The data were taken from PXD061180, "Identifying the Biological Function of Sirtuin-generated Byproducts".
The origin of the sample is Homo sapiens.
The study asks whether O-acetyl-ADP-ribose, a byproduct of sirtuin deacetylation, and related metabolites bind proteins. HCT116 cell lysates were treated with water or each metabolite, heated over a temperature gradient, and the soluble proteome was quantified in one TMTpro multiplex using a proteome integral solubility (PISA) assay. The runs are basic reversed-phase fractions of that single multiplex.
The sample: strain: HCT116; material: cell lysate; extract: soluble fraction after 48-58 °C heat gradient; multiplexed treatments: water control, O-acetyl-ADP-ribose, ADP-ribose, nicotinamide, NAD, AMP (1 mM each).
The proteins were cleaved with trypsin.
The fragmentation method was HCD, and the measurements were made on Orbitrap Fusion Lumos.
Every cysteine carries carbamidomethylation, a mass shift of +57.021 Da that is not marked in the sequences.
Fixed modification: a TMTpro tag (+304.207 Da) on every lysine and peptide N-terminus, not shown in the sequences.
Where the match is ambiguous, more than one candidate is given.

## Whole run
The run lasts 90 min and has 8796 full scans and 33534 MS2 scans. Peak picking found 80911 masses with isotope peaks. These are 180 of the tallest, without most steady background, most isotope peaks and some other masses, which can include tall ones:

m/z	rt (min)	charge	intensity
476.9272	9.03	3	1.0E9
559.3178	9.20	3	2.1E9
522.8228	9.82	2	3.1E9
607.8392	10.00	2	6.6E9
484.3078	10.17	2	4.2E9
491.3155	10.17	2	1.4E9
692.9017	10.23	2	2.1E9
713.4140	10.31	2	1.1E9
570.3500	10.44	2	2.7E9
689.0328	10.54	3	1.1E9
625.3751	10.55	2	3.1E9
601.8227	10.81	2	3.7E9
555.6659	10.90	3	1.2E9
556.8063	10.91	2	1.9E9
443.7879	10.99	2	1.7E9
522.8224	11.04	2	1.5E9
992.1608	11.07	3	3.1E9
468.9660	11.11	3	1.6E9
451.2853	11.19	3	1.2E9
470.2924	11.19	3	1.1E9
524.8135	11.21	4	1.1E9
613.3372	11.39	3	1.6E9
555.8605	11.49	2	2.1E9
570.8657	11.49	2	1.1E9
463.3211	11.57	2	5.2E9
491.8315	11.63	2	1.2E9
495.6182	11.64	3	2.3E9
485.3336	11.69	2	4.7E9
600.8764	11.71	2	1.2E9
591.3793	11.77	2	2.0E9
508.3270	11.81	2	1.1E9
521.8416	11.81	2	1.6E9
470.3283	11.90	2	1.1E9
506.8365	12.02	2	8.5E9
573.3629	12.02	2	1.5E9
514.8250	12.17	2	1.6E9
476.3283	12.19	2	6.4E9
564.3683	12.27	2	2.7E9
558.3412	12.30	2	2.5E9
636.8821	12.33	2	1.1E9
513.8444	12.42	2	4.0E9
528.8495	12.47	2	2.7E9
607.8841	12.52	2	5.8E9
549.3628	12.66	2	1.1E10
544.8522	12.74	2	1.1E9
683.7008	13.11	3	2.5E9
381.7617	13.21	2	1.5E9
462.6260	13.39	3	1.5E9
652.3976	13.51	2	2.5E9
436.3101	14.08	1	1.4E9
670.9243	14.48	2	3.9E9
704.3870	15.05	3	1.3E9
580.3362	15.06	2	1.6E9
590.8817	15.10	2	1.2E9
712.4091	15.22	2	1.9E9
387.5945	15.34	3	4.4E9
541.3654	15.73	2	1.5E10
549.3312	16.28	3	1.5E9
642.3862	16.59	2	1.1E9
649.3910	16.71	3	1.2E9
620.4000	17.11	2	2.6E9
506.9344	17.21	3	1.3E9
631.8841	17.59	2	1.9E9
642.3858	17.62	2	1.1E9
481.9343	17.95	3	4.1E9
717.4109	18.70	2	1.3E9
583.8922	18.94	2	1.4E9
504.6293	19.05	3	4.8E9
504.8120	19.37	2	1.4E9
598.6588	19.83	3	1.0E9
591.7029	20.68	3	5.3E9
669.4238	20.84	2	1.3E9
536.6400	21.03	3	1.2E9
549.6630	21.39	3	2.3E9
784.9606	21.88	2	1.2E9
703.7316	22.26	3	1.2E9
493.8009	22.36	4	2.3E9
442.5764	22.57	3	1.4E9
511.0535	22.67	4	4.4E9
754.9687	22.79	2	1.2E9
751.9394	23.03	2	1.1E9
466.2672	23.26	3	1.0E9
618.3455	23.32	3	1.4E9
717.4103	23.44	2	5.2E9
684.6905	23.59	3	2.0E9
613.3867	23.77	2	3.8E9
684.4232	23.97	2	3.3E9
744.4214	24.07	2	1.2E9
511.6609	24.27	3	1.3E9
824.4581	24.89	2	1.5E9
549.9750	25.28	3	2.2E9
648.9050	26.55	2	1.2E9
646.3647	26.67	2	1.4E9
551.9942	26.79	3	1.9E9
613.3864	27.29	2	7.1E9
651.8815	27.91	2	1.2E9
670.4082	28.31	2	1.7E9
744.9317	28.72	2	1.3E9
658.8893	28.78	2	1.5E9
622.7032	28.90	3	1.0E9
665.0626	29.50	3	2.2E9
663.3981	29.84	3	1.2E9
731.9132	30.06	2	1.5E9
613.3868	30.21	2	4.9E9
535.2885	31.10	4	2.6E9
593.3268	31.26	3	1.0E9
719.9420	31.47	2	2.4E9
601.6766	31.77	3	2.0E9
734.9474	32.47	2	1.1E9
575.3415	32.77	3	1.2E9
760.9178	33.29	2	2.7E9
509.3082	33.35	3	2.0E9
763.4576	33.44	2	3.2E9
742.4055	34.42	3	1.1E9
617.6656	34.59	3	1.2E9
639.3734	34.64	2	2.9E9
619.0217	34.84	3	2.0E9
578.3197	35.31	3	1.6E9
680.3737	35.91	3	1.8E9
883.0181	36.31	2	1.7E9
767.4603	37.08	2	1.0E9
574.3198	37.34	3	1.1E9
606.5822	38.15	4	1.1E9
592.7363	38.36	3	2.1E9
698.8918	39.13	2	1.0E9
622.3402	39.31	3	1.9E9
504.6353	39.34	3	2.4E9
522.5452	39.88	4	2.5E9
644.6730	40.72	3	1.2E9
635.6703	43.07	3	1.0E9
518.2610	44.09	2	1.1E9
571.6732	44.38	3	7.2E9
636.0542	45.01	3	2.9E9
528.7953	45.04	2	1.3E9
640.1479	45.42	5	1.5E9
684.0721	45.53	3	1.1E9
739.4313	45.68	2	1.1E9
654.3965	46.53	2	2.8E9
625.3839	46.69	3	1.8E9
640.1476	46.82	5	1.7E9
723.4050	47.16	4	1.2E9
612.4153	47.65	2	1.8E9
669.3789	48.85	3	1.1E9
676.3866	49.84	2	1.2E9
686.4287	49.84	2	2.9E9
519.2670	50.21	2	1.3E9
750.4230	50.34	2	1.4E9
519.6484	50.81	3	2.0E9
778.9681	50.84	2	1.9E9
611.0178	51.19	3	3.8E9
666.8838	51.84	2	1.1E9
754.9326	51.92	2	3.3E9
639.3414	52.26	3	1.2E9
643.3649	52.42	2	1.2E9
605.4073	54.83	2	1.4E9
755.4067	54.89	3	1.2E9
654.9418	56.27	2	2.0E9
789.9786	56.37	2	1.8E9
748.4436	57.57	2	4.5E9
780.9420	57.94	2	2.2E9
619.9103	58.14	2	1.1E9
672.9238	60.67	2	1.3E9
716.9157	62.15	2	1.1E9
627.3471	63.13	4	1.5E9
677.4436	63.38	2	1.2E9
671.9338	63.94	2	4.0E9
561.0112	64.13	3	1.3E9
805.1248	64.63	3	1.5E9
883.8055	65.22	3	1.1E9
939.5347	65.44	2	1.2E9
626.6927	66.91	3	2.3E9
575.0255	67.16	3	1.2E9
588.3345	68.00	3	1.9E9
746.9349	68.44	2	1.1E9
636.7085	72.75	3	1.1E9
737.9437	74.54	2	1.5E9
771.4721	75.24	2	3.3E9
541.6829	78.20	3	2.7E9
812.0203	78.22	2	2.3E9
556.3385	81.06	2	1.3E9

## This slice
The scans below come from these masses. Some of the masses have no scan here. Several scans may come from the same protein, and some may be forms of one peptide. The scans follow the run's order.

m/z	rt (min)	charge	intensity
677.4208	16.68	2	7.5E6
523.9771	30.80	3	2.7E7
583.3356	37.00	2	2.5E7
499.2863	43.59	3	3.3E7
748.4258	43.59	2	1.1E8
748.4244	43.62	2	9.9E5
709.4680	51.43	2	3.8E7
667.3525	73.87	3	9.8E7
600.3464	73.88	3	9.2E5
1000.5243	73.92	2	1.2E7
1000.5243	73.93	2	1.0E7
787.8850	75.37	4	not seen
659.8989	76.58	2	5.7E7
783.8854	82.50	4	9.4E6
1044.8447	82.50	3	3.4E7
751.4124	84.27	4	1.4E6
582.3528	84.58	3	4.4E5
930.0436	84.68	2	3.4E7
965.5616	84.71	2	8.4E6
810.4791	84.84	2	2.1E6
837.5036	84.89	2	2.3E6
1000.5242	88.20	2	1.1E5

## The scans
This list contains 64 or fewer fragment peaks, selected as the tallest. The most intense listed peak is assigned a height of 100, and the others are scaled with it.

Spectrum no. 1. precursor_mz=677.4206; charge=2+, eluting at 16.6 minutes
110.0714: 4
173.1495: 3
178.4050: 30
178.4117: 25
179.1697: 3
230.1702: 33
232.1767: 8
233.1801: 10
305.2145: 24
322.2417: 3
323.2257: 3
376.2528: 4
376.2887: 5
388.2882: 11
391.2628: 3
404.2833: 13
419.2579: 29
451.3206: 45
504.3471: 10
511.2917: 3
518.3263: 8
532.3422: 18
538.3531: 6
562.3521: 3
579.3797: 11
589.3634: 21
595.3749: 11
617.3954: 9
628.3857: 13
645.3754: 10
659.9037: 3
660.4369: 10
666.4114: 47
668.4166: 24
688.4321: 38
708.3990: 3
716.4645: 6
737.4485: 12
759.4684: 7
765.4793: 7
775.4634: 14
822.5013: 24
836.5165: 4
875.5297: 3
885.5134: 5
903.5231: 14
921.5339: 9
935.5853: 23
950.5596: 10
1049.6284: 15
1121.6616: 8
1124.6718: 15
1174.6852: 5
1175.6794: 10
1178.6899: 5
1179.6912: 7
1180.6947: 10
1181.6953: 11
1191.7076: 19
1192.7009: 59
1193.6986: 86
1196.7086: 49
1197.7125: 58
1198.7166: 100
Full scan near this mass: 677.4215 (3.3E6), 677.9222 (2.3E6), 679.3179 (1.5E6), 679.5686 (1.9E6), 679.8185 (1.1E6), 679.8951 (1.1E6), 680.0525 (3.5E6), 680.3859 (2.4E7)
First choice: NLGVSQK
Estimated confidence: 0.99
Protein: Oxysterol-binding protein-related protein 3 (OSBPL3, Q9H4L5)
Fragment assignments: 451.3206 y1, 579.3797 y2, 666.4114 y3, 765.4793 y4, 822.5013 y5, 935.5853 y6, 419.2579 b1, 532.3422 b2, 589.3634 b3, 688.4321 b4, 775.4634 b5, 903.5231 b6, 562.3521 y2-NH3, 885.5134 b6-H2O, 391.2628 a1, 504.3471 a2, 660.4369 a4, 875.5297 a6, 668.4166 precursor-H2O++, 305.2145 cleaved tag

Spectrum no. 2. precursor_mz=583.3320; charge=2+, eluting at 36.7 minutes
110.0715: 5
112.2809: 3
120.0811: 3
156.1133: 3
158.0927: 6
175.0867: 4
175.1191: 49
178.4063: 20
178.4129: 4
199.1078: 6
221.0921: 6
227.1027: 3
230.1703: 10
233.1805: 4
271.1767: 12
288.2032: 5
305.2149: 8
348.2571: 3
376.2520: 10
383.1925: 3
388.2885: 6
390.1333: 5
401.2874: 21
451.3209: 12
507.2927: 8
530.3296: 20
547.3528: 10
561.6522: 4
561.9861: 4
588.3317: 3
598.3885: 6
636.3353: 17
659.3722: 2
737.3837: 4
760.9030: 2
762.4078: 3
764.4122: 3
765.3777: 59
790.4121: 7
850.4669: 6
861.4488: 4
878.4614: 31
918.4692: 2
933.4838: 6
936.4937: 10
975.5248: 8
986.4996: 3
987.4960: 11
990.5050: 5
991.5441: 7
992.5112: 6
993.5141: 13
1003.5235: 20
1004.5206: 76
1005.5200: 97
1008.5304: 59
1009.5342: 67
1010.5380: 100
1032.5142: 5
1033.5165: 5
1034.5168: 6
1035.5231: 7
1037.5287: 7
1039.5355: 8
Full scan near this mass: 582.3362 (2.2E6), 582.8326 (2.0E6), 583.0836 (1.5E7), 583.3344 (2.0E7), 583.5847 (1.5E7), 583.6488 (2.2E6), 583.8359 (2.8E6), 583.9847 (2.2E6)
First choice: AMEEILR
Estimated confidence: 0.99
Protein: Rab GTPase-activating protein 1-like (RABGAP1L, Q5R372)
Fragment assignments: 175.1191 y1, 288.2032 y2, 401.2874 y3, 530.3296 y4, 659.3722 y5, 790.4121 y6, 376.2520 b1, 507.2927 b2, 636.3353 b3, 765.3777 b4, 878.4614 b5, 991.5441 b6, 158.0927 y1-NH3, 271.1767 y2-NH3, 348.2571 a1, 737.3837 a4, 850.4669 a5, 390.1333 internal MEE, 305.2149 cleaved tag

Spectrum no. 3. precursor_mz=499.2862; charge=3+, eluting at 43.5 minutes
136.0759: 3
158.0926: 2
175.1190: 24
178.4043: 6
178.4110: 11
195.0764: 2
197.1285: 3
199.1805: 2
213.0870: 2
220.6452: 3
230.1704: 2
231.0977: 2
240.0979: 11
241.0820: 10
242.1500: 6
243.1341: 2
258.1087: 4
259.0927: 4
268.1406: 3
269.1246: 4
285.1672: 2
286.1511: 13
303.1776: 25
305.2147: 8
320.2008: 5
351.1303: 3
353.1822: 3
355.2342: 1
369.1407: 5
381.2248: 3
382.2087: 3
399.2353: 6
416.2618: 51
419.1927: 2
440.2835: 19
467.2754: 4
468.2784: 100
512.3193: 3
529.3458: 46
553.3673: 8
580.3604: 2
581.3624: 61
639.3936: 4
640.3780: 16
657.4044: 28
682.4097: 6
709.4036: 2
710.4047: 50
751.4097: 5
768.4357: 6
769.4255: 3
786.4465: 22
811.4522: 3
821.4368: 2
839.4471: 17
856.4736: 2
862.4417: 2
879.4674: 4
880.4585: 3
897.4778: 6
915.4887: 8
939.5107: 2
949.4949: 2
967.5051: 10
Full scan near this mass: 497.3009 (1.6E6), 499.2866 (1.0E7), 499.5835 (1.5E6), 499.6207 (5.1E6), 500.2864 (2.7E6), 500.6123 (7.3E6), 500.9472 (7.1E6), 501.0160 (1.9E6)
First choice: YIEEQLLQR
Estimated confidence: 0.99
Protein: ADP-ribosylation factor-like protein 2-binding protein (ARL2BP, Q9Y2Y0)
Fragment assignments: 175.1190 y1, 303.1776 y2, 416.2618 y3, 529.3458 y4, 657.4044 y5, 786.4465 y6, 915.4887 y7, 468.2784 b1, 581.3624 b2, 710.4047 b3, 839.4471 b4, 967.5051 b5, 158.0926 y1-NH3, 285.1672 y2-H2O, 286.1511 y2-NH3, 399.2353 y3-NH3, 512.3193 y4-NH3, 640.3780 y5-NH3, 768.4357 y6-H2O, 769.4255 y6-NH3, 897.4778 y7-H2O, 821.4368 b4-H2O, 949.4949 b5-H2O, 440.2835 a1, 553.3673 a2, 682.4097 a3, 811.4522 a4, 939.5107 a5, 231.0977 internal EE-CO, 240.0979 internal EQ-H2O, 241.0820 internal EE-H2O, 242.1500 internal QL, 243.1341 internal IE, 258.1087 internal EQ, 259.0927 internal EE, 355.2342 internal QLL, 136.0759 imm. Y, 305.2147 cleaved tag

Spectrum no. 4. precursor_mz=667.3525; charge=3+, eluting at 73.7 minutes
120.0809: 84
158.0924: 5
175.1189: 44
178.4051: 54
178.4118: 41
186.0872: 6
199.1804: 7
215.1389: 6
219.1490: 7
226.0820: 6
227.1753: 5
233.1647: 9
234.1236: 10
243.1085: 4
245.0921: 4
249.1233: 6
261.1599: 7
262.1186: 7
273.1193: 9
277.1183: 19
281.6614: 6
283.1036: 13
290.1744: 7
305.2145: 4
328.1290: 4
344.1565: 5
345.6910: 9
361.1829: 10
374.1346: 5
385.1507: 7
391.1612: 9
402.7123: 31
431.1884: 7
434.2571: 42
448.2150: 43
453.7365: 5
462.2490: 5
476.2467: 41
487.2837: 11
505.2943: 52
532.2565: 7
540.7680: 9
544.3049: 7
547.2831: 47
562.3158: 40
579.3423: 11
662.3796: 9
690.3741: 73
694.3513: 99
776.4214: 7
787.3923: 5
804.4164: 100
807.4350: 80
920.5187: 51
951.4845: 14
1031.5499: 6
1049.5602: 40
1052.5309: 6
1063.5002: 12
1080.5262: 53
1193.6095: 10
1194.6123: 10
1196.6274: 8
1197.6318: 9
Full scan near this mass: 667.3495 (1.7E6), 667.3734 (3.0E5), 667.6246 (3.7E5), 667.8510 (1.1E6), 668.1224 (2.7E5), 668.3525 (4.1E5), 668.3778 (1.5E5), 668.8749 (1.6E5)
First choice: EAGQNFEIIFVSADR
Estimated confidence: 0.99
Protein: Nucleoredoxin (NXN, Q6DKJ4)
Fragment assignments: 175.1189 y1, 361.1829 y3, 448.2150 y4, 547.2831 y5, 694.3513 y6, 807.4350 y7, 920.5187 y8, 1049.5602 y9, 1196.6274 y10, 434.2571 b1, 505.2943 b2, 562.3158 b3, 690.3741 b4, 804.4164 b5, 951.4845 b6, 1080.5262 b7, 1193.6095 b8, 158.0924 y1-NH3, 273.1193 y2-NH3, 344.1565 y3-NH3, 431.1884 y4-NH3, 1031.5499 y9-H2O, 487.2837 b2-H2O, 544.3049 b3-H2O, 787.3923 b5-NH3, 1063.5002 b7-NH3, 662.3796 a4, 776.4214 a5, 1052.5309 a7, 186.0872 internal GQ, 199.1804 internal II-CO, 227.1753 internal II, 233.1647 internal IF-CO, 234.1236 internal NF-CO, 243.1085 internal QN, 249.1233 internal FE-CO, 261.1599 internal IF, 262.1186 internal NF, 277.1183 internal FE, 391.1612 internal NFE, 120.0809 imm. F, 305.2145 cleaved tag, 1194.6123 b8 isotope, 1197.6318 y10 isotope

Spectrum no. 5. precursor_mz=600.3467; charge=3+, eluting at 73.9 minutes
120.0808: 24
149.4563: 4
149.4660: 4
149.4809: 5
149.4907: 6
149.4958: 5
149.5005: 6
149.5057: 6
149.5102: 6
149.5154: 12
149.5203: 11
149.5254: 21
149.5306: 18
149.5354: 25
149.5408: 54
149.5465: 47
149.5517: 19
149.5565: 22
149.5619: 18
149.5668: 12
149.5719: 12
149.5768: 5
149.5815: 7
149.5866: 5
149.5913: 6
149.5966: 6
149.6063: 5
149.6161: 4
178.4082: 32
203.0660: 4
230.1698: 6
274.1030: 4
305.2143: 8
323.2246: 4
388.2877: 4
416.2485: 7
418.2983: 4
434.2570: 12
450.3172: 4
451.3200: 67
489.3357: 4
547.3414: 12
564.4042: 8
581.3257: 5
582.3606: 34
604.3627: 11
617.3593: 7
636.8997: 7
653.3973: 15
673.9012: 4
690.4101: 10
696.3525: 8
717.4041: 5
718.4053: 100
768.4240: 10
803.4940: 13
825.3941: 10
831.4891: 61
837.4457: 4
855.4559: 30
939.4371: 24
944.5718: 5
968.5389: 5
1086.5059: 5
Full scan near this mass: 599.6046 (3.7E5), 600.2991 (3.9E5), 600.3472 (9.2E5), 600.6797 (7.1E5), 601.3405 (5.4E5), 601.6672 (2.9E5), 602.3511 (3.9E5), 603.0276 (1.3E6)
First choice: EIGNIISDAMK
Estimated confidence: 0.99
Protein: 60 kDa heat shock protein, mitochondrial (HSPD1, P10809)
Fragment assignments: 451.3200 y1, 582.3606 y2, 653.3973 y3, 768.4240 y4, 855.4559 y5, 968.5389 y6, 434.2570 b1, 547.3414 b2, 604.3627 b3, 718.4053 b4, 831.4891 b5, 944.5718 b6, 837.4457 y5-H2O, 690.4101 a4, 803.4940 a5, 274.1030 internal SDA, 305.2143 cleaved tag

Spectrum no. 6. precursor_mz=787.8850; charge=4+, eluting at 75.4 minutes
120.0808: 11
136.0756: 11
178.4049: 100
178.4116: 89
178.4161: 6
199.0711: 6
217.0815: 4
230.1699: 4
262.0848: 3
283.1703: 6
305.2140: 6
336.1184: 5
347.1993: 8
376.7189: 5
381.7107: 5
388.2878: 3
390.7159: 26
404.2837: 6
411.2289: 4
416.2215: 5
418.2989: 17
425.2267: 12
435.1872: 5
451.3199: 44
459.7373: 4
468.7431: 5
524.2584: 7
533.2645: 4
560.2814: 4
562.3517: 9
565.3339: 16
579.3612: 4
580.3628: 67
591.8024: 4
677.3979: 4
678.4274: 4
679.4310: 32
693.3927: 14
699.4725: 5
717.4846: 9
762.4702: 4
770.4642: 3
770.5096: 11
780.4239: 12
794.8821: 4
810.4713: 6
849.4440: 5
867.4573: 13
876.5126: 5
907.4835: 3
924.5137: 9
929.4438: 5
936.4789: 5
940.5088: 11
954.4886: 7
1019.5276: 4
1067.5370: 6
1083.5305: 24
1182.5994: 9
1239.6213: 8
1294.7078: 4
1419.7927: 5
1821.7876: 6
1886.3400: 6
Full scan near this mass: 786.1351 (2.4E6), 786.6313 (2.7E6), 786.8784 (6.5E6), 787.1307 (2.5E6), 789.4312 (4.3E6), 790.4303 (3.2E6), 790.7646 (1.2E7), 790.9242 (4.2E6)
First choice: IM(+15.99)QSSSEVGYDAM(+15.99)AGDFVNMVEK
Estimated confidence: 0.99
Protein: 60 kDa heat shock protein, mitochondrial (HSPD1, P10809)
Fragment assignments: 451.3199 y1, 580.3628 y2, 679.4310 y3, 810.4713 y4, 924.5137 y5, 418.2989 b1, 565.3339 b2, 693.3927 b3, 780.4239 b4, 867.4573 b5, 954.4886 b6, 1083.5305 b7, 1182.5994 b8, 1239.6213 b9, 562.3517 y2-H2O, 907.4835 y5-NH3, 849.4440 b5-H2O, 936.4789 b6-H2O, 1019.5276 b7-CH4SO, 199.0711 internal SE-H2O, 217.0815 internal SE, 336.1184 internal GYD, 435.1872 internal VGYD, 120.0808 imm. F, 136.0756 imm. Y, 305.2140 cleaved tag

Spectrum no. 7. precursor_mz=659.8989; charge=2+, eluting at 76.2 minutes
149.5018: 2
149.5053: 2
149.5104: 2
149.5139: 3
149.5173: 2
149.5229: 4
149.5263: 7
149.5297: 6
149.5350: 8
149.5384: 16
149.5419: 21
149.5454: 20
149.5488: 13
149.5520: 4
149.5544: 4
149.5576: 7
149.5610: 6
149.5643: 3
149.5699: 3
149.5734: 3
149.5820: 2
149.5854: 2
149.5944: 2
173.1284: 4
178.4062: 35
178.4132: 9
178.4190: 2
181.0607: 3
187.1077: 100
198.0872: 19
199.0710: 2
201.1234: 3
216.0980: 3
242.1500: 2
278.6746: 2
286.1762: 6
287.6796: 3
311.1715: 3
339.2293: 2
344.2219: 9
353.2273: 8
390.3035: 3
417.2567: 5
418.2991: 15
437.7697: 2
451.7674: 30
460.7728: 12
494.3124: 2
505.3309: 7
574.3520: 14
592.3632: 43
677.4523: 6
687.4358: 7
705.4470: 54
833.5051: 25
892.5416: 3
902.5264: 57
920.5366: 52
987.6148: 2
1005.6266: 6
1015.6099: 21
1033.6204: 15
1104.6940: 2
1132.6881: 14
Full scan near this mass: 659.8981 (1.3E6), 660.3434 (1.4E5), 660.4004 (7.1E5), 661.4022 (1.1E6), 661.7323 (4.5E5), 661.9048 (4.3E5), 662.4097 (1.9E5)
First choice: ISSIQSIVPA
Estimated confidence: 0.99
Protein: 60 kDa heat shock protein, mitochondrial (HSPD1, P10809)
Fragment assignments: 187.1077 y2, 286.1762 y3, 418.2991 b1, 505.3309 b2, 592.3632 b3, 705.4470 b4, 833.5051 b5, 920.5366 b6, 1033.6204 b7, 1132.6881 b8, 574.3520 b3-H2O, 687.4358 b4-H2O, 902.5264 b6-H2O, 1015.6099 b7-H2O, 390.3035 a1, 677.4523 a4, 892.5416 a6, 1005.6266 a7, 1104.6940 a8, 173.1284 internal SI-CO, 198.0872 internal QS-H2O, 201.1234 internal SI, 216.0980 internal QS, 242.1500 internal IQ

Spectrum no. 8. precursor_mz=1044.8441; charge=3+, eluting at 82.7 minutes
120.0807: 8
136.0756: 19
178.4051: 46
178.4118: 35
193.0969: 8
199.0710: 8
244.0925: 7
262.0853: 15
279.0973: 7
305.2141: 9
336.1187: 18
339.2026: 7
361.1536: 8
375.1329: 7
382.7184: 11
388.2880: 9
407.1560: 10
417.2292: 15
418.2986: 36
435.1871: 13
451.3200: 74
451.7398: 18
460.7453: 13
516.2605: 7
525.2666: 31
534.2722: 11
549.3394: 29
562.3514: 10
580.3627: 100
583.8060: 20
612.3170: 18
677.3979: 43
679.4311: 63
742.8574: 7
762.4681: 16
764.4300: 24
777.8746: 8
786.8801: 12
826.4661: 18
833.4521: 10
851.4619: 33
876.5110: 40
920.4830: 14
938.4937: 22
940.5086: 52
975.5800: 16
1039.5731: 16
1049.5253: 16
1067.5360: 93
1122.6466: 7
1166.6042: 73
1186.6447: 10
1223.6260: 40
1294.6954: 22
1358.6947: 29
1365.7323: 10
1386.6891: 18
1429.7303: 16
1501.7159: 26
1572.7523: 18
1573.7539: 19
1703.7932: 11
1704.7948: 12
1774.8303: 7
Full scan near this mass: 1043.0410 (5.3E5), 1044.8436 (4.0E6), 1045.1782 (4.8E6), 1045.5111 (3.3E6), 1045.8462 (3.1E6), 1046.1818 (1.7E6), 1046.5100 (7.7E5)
Compared with scan 6, this peptide measures about 16.00 Da lighter. The peaks in common include scan 6's b1, y1, y2 and y3. Moved by the same mass: that scan's b2 to 549.3394, b3 to 677.3979, b4 to 764.4300, b5 to 851.4619, b6 to 938.4937.
First choice: IMQSSSEVGYDAMAGDFVNM(+15.99)VEK
Estimated confidence: 0.99
Protein: 60 kDa heat shock protein, mitochondrial (HSPD1, P10809)
Fragment assignments: 451.3200 y1, 580.3627 y2, 679.4311 y3, 826.4661 y4, 940.5086 y5, 1039.5731 y6, 1186.6447 y7, 1358.6947 y9, 1429.7303 y10, 418.2986 b1, 549.3394 b2, 677.3979 b3, 764.4300 b4, 851.4619 b5, 938.4937 b6, 1067.5360 b7, 1166.6042 b8, 1223.6260 b9, 1386.6891 b10, 1501.7159 b11, 1572.7523 b12, 1703.7932 b13, 1774.8303 b14, 562.3514 y2-H2O, 762.4681 y4-CH4SO, 876.5110 y5-CH4SO, 975.5800 y6-CH4SO, 1122.6466 y7-CH4SO, 1294.6954 y9-CH4SO, 1365.7323 y10-CH4SO, 833.4521 b5-H2O, 920.4830 b6-H2O, 1049.5253 b7-H2O, 244.0925 internal AGD, 262.0853 internal NM(+15.99), 279.0973 internal YD, 336.1187 internal GYD, 361.1536 internal VNM(+15.99), 375.1329 internal MAGD, 407.1560 internal GYDA, 435.1871 internal VGYD, 120.0807 imm. F, 136.0756 imm. Y, 305.2141 cleaved tag, 1573.7539 b12 isotope, 1704.7948 b13 isotope

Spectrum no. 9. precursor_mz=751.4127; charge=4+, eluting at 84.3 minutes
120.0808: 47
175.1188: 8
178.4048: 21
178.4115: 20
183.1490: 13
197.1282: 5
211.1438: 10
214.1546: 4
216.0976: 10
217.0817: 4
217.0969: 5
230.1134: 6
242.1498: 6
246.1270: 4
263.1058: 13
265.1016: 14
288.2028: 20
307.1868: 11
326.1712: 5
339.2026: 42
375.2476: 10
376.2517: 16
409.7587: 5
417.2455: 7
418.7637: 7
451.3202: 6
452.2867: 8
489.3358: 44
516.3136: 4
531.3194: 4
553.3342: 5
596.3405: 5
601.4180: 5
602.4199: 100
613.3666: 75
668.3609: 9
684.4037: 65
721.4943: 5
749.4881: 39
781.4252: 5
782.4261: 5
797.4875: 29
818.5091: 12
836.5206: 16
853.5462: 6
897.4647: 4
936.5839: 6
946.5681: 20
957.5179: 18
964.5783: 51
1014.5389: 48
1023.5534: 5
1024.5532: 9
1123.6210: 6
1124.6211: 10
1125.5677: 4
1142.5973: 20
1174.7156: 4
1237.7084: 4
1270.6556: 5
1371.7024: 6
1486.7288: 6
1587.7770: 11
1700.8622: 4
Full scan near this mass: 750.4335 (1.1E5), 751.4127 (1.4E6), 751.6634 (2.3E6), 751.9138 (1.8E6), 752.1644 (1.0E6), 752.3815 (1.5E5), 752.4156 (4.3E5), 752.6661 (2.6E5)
First choice: AILFSQPLQITDTQQGCIAPVELR
Estimated confidence: 0.99
Protein: NHL repeat-containing protein 2 (NHLRC2, Q8NBF2)
Fragment assignments: 175.1188 y1, 288.2028 y2, 417.2455 y3, 516.3136 y4, 613.3666 y5, 307.1868 y5++, 684.4037 y6, 797.4875 y7, 957.5179 y8, 1014.5389 y9, 1142.5973 y10, 1270.6556 y11, 1371.7024 y12, 1486.7288 y13, 1587.7770 y14, 1700.8622 y15, 376.2517 b1, 489.3358 b2, 602.4199 b3, 749.4881 b4, 836.5206 b5, 964.5783 b6, 1174.7156 b8, 596.3405 y5-NH3, 1125.5677 y10-NH3, 818.5091 b5-H2O, 946.5681 b6-H2O, 721.4943 a4, 936.5839 a6, 183.1490 internal PL-CO, 197.1282 internal PV, 211.1438 internal PL, 214.1546 internal LQ-CO, 216.0976 internal SQ, 217.0817 internal TD, 230.1134 internal TQ, 242.1498 internal LQ, 326.1712 internal PVE, 339.2026 internal QPL, 452.2867 internal PLQI, 553.3342 internal PLQIT, 668.3609 internal PLQITD, 120.0808 imm. F

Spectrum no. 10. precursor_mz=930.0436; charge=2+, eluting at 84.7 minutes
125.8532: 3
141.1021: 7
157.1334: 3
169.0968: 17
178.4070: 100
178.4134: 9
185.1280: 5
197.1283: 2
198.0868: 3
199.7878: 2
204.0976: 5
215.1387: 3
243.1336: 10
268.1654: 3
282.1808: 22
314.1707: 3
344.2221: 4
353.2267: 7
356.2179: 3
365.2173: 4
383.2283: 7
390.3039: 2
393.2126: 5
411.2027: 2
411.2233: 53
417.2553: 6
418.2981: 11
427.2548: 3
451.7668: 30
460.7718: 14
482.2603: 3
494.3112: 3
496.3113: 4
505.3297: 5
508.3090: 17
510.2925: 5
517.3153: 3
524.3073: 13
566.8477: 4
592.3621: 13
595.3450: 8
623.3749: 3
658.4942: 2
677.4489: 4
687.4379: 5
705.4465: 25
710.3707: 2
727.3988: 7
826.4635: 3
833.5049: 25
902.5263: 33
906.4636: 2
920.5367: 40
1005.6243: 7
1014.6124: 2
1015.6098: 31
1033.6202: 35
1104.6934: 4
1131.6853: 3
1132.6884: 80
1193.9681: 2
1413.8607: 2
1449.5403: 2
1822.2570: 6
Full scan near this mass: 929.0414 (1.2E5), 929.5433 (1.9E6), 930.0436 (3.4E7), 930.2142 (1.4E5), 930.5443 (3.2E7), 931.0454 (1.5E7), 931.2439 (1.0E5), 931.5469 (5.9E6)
Relative to scan 7, the neutral mass is about 540.29 Da heavier. Recurring here: scan 7's b1, b2, b3, b4, b5, b6, b7 and b8. Shifted by that mass: that scan's y2 to 727.3988 (y7 here), y3 to 826.4635 (y8 here).
First choice: ISSIQSIVPALEIAN
Estimated confidence: 0.99
Protein: 60 kDa heat shock protein, mitochondrial (HSPD1, P10809)
Fragment assignments: 204.0976 y2, 727.3988 y7, 826.4635 y8, 418.2981 b1, 505.3297 b2, 592.3621 b3, 705.4465 b4, 833.5049 b5, 920.5367 b6, 1033.6202 b7, 1132.6884 b8, 1413.8607 b11, 710.3707 y7-NH3, 687.4379 b4-H2O, 902.5263 b6-H2O, 1015.6098 b7-H2O, 390.3039 a1, 677.4489 a4, 1005.6243 a7, 1104.6934 a8, 141.1021 internal PA-CO, 157.1334 internal AL-CO, 169.0968 internal PA, 185.1280 internal AL, 197.1283 internal VP, 215.1387 internal LE-CO, 243.1336 internal LE, 268.1654 internal VPA, 282.1808 internal PAL, 314.1707 internal ALE, 356.2179 internal LEI, 411.2233 internal PALE, 427.2548 internal ALEI, 524.3073 internal PALEI, 595.3450 internal PALEIA

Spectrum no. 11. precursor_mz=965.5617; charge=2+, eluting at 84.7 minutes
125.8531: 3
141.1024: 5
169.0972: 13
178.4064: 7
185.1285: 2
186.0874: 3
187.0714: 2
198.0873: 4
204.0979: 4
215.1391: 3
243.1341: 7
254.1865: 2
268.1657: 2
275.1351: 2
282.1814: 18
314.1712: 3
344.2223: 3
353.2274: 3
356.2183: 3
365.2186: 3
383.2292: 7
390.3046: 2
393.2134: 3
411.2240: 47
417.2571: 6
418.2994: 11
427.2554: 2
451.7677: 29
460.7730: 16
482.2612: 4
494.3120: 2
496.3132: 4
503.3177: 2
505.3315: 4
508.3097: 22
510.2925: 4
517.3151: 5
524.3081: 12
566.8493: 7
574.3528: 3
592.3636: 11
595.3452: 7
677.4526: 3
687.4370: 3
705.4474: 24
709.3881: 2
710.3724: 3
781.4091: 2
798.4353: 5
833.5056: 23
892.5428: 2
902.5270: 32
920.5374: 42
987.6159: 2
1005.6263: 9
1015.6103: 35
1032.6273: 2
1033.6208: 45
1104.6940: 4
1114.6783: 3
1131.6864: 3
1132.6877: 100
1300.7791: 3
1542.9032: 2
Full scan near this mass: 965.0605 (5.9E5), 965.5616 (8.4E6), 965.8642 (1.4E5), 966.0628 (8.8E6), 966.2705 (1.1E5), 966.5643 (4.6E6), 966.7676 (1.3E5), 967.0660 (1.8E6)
Relative to scan 10, this peptide measures about 71.04 Da heavier. The two peak together, so the shorter may have broken off the longer in the ion source. The peaks in common include that scan's b1, b2, b3, b4, b5, b6, b7 and b8. Shifted by that mass: that scan's y2 to 275.1351 (y3 here), y7 to 798.4353 (y8 here).
First choice: ISSIQSIVPALEIANA
Estimated confidence: 0.99
Protein: 60 kDa heat shock protein, mitochondrial (HSPD1, P10809)
Fragment assignments: 204.0979 y2, 275.1351 y3, 798.4353 y8, 418.2994 b1, 505.3315 b2, 592.3636 b3, 705.4474 b4, 833.5056 b5, 920.5374 b6, 1033.6208 b7, 1132.6877 b8, 1300.7791 b10, 1542.9032 b12, 186.0874 y2-H2O, 187.0714 y2-NH3, 781.4091 y8-NH3, 574.3528 b3-H2O, 687.4370 b4-H2O, 902.5270 b6-H2O, 1015.6103 b7-H2O, 1114.6783 b8-H2O, 390.3046 a1, 677.4526 a4, 892.5428 a6, 1005.6263 a7, 1104.6940 a8, 141.1024 internal PA-CO, 169.0972 internal PA, 185.1285 internal AL, 215.1391 internal LE-CO, 243.1341 internal LE, 268.1657 internal VPA, 282.1814 internal PAL, 314.1712 internal ALE, 356.2183 internal LEI, 411.2240 internal PALE, 427.2554 internal ALEI, 524.3081 internal PALEI, 595.3452 internal PALEIA

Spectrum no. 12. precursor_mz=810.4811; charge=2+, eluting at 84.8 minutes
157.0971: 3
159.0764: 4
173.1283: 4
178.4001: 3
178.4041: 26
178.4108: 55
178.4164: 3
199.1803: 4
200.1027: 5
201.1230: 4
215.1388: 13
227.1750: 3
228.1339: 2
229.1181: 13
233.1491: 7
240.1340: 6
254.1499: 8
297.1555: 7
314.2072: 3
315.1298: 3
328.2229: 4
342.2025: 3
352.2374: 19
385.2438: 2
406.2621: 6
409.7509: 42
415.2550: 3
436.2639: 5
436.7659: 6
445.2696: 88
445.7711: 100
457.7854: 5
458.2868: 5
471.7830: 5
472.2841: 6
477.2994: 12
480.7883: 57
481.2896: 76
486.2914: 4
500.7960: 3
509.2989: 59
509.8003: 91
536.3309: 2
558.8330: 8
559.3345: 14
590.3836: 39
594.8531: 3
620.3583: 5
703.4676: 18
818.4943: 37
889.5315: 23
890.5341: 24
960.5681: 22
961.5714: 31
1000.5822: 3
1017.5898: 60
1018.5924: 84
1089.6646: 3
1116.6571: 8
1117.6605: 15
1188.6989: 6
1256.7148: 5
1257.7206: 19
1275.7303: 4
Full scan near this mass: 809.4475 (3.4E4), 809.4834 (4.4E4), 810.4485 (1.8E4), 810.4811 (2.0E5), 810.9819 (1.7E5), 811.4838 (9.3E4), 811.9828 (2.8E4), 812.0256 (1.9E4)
First choice: TALLDAAGVASLLT
Estimated confidence: 0.99
Protein: 60 kDa heat shock protein, mitochondrial (HSPD1, P10809)
Fragment assignments: 233.1491 y2, 406.2621 b1, 477.2994 b2, 590.3836 b3, 703.4676 b4, 818.4943 b5, 889.5315 b6, 960.5681 b7, 1017.5898 b8, 1116.6571 b9, 215.1388 y2-H2O, 328.2229 y3-H2O, 415.2550 y4-H2O, 486.2914 y5-H2O, 1256.7148 b11-H2O, 200.1027 internal AAG, 228.1339 internal AGV, 314.2072 internal SLL, 315.1298 internal DAAG, 342.2025 internal LLD, 385.2438 internal ASLL, 890.5341 b6 isotope

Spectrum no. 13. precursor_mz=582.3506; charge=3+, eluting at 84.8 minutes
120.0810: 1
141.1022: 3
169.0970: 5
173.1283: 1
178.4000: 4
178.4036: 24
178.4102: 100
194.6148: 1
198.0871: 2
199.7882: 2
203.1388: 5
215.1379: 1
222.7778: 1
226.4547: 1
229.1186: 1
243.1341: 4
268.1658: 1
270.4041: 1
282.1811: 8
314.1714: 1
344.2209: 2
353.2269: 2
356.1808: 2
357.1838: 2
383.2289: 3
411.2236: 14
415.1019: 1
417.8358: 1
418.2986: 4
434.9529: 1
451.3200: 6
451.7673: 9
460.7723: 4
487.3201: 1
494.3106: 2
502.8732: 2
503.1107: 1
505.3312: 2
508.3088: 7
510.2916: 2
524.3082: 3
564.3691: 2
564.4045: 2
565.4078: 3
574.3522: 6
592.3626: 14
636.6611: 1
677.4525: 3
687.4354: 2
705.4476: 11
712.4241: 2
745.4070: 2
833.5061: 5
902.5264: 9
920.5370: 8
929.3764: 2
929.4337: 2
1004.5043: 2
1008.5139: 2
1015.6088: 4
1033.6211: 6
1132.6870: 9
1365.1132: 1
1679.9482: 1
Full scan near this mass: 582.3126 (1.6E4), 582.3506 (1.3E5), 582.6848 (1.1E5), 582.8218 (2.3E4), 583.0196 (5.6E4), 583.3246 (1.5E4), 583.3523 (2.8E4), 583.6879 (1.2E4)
Against scan 10, this peptide measures about 114.04 Da lighter. Shared peaks include that scan's b1, b2, b3, b4, b5, b6, b7 and b8. Moved by the same mass: that scan's y8 to 712.4241 (y7 here).
First choice: ISSIQSIVPALEIA
Estimated confidence: 0.99
Protein: 60 kDa heat shock protein, mitochondrial (HSPD1, P10809)
Fragment assignments: 203.1388 y2, 712.4241 y7, 418.2986 b1, 505.3312 b2, 592.3626 b3, 705.4476 b4, 833.5061 b5, 920.5370 b6, 1033.6211 b7, 1132.6870 b8, 314.1714 y3-H2O, 487.3201 b2-H2O, 574.3522 b3-H2O, 687.4354 b4-H2O, 902.5264 b6-H2O, 1015.6088 b7-H2O, 564.3691 a3, 677.4525 a4, 268.1658 internal VPA, 282.1811 internal PAL, 411.2236 internal PALE, 524.3082 internal PALEI

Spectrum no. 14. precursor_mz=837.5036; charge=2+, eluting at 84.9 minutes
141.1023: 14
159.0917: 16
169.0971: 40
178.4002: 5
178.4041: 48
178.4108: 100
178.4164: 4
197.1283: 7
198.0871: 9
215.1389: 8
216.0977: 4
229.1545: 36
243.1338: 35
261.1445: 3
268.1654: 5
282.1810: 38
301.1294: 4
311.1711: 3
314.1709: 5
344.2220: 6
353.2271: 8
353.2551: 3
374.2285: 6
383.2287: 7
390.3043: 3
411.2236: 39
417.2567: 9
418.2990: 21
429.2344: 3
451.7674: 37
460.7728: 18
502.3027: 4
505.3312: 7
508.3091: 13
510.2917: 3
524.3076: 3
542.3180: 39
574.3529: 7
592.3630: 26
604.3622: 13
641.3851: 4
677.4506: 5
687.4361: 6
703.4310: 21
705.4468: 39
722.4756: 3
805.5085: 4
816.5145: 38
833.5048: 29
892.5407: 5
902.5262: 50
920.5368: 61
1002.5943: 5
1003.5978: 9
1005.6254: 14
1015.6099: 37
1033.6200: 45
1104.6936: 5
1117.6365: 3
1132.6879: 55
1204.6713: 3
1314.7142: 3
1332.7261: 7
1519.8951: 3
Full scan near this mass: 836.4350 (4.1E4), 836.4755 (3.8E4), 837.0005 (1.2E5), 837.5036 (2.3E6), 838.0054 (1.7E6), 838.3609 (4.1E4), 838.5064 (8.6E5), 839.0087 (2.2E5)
Relative to scan 13, this peptide measures about 71.04 Da lighter. Shared peaks include that scan's b1, b2, b3, b4, b5, b6, b7 and b8. Shifted by that mass: scan 13's y7 to 641.3851 (y6 here).
First choice: ISSIQSIVPALEI
Estimated confidence: 0.99
Protein: 60 kDa heat shock protein, mitochondrial (HSPD1, P10809)
Fragment assignments: 261.1445 y2, 374.2285 y3, 542.3180 y5, 641.3851 y6, 418.2990 b1, 505.3312 b2, 592.3630 b3, 705.4468 b4, 833.5048 b5, 920.5368 b6, 1033.6200 b7, 1132.6879 b8, 243.1338 y2-H2O, 524.3076 y5-H2O, 574.3529 b3-H2O, 687.4361 b4-H2O, 902.5262 b6-H2O, 1015.6099 b7-H2O, 390.3043 a1, 677.4506 a4, 805.5085 a5, 892.5407 a6, 1005.6254 a7, 1104.6936 a8, 141.1023 internal PA-CO, 169.0971 internal PA, 197.1283 internal VP, 198.0871 internal QS-H2O, 216.0977 internal QS, 268.1654 internal VPA, 282.1810 internal PAL, 314.1709 internal ALE, 411.2236 internal PALE

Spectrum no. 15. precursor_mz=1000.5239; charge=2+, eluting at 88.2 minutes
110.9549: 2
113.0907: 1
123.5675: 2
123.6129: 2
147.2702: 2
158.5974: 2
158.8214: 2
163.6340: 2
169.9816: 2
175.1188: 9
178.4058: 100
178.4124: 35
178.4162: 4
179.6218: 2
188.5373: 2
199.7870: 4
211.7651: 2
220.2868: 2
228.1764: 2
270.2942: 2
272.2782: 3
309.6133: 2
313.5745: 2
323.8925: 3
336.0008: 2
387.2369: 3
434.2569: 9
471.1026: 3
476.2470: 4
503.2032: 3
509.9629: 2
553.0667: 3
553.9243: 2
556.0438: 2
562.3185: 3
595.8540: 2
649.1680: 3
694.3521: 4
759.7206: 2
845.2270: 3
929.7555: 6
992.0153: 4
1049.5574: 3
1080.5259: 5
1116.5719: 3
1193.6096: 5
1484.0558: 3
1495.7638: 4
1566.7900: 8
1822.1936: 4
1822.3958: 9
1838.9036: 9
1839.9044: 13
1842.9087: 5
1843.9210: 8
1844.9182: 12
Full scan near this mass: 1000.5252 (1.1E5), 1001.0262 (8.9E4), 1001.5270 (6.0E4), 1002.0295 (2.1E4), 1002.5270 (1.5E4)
Same neutral mass as scan 4, in a different charge state, but 15 min later. Recurring here: scan 4's b1, b3, b7, b8, y1, y6 and y9.
First choice: EAGQNFEIIFVSADR
Estimated confidence: 0.99
Protein: Nucleoredoxin (NXN, Q6DKJ4)
Fragment assignments: 175.1188 y1, 694.3521 y6, 1049.5574 y9, 1495.7638 y13, 1566.7900 y14, 434.2569 b1, 562.3185 b3, 1080.5259 b7, 1193.6096 b8, 992.0153 precursor-NH3++

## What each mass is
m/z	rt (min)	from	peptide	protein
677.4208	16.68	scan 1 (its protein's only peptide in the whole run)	NLGVSQK	OSBPL3 (rests on one peptide)
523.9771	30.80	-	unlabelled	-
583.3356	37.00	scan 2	AMEEILR	RABGAP1L
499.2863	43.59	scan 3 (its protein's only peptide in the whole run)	YIEEQLLQR	ARL2BP (rests on one peptide)
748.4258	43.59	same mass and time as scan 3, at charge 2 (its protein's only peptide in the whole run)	YIEEQLLQR	ARL2BP (rests on one peptide)
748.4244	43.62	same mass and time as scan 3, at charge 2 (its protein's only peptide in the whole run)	YIEEQLLQR	ARL2BP (rests on one peptide)
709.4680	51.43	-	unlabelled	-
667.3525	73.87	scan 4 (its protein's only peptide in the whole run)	EAGQNFEIIFVSADR	NXN (rests on one peptide)
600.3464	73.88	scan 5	EIGNIISDAMK	HSPD1
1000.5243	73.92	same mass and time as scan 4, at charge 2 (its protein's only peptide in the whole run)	EAGQNFEIIFVSADR	NXN (rests on one peptide)
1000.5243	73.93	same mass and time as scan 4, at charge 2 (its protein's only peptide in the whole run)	EAGQNFEIIFVSADR	NXN (rests on one peptide)
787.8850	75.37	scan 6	IM(+15.99)QSSSEVGYDAM(+15.99)AGDFVNMVEK	HSPD1
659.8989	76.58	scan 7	ISSIQSIVPA	HSPD1
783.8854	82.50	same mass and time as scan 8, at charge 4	IMQSSSEVGYDAMAGDFVNM(+15.99)VEK	HSPD1
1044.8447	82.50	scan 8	IMQSSSEVGYDAMAGDFVNM(+15.99)VEK	HSPD1
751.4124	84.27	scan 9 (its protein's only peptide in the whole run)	AILFSQPLQITDTQQGCIAPVELR	NHLRC2 (rests on one peptide)
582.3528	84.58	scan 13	ISSIQSIVPALEIA	HSPD1
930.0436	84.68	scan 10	ISSIQSIVPALEIAN	HSPD1
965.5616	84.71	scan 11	ISSIQSIVPALEIANA	HSPD1
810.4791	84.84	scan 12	TALLDAAGVASLLT	HSPD1
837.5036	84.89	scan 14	ISSIQSIVPALEI	HSPD1
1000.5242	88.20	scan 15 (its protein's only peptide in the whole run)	EAGQNFEIIFVSADR	NXN (rests on one peptide)

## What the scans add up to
- Scans 5, 6, 7, 8, 10, 11, 12, 13 and 14: 8 peptides of 60 kDa heat shock protein, mitochondrial (HSPD1, P10809). These scans cover residues 181-191, 251-266, 494-516 and 527-540 of its 573 residues.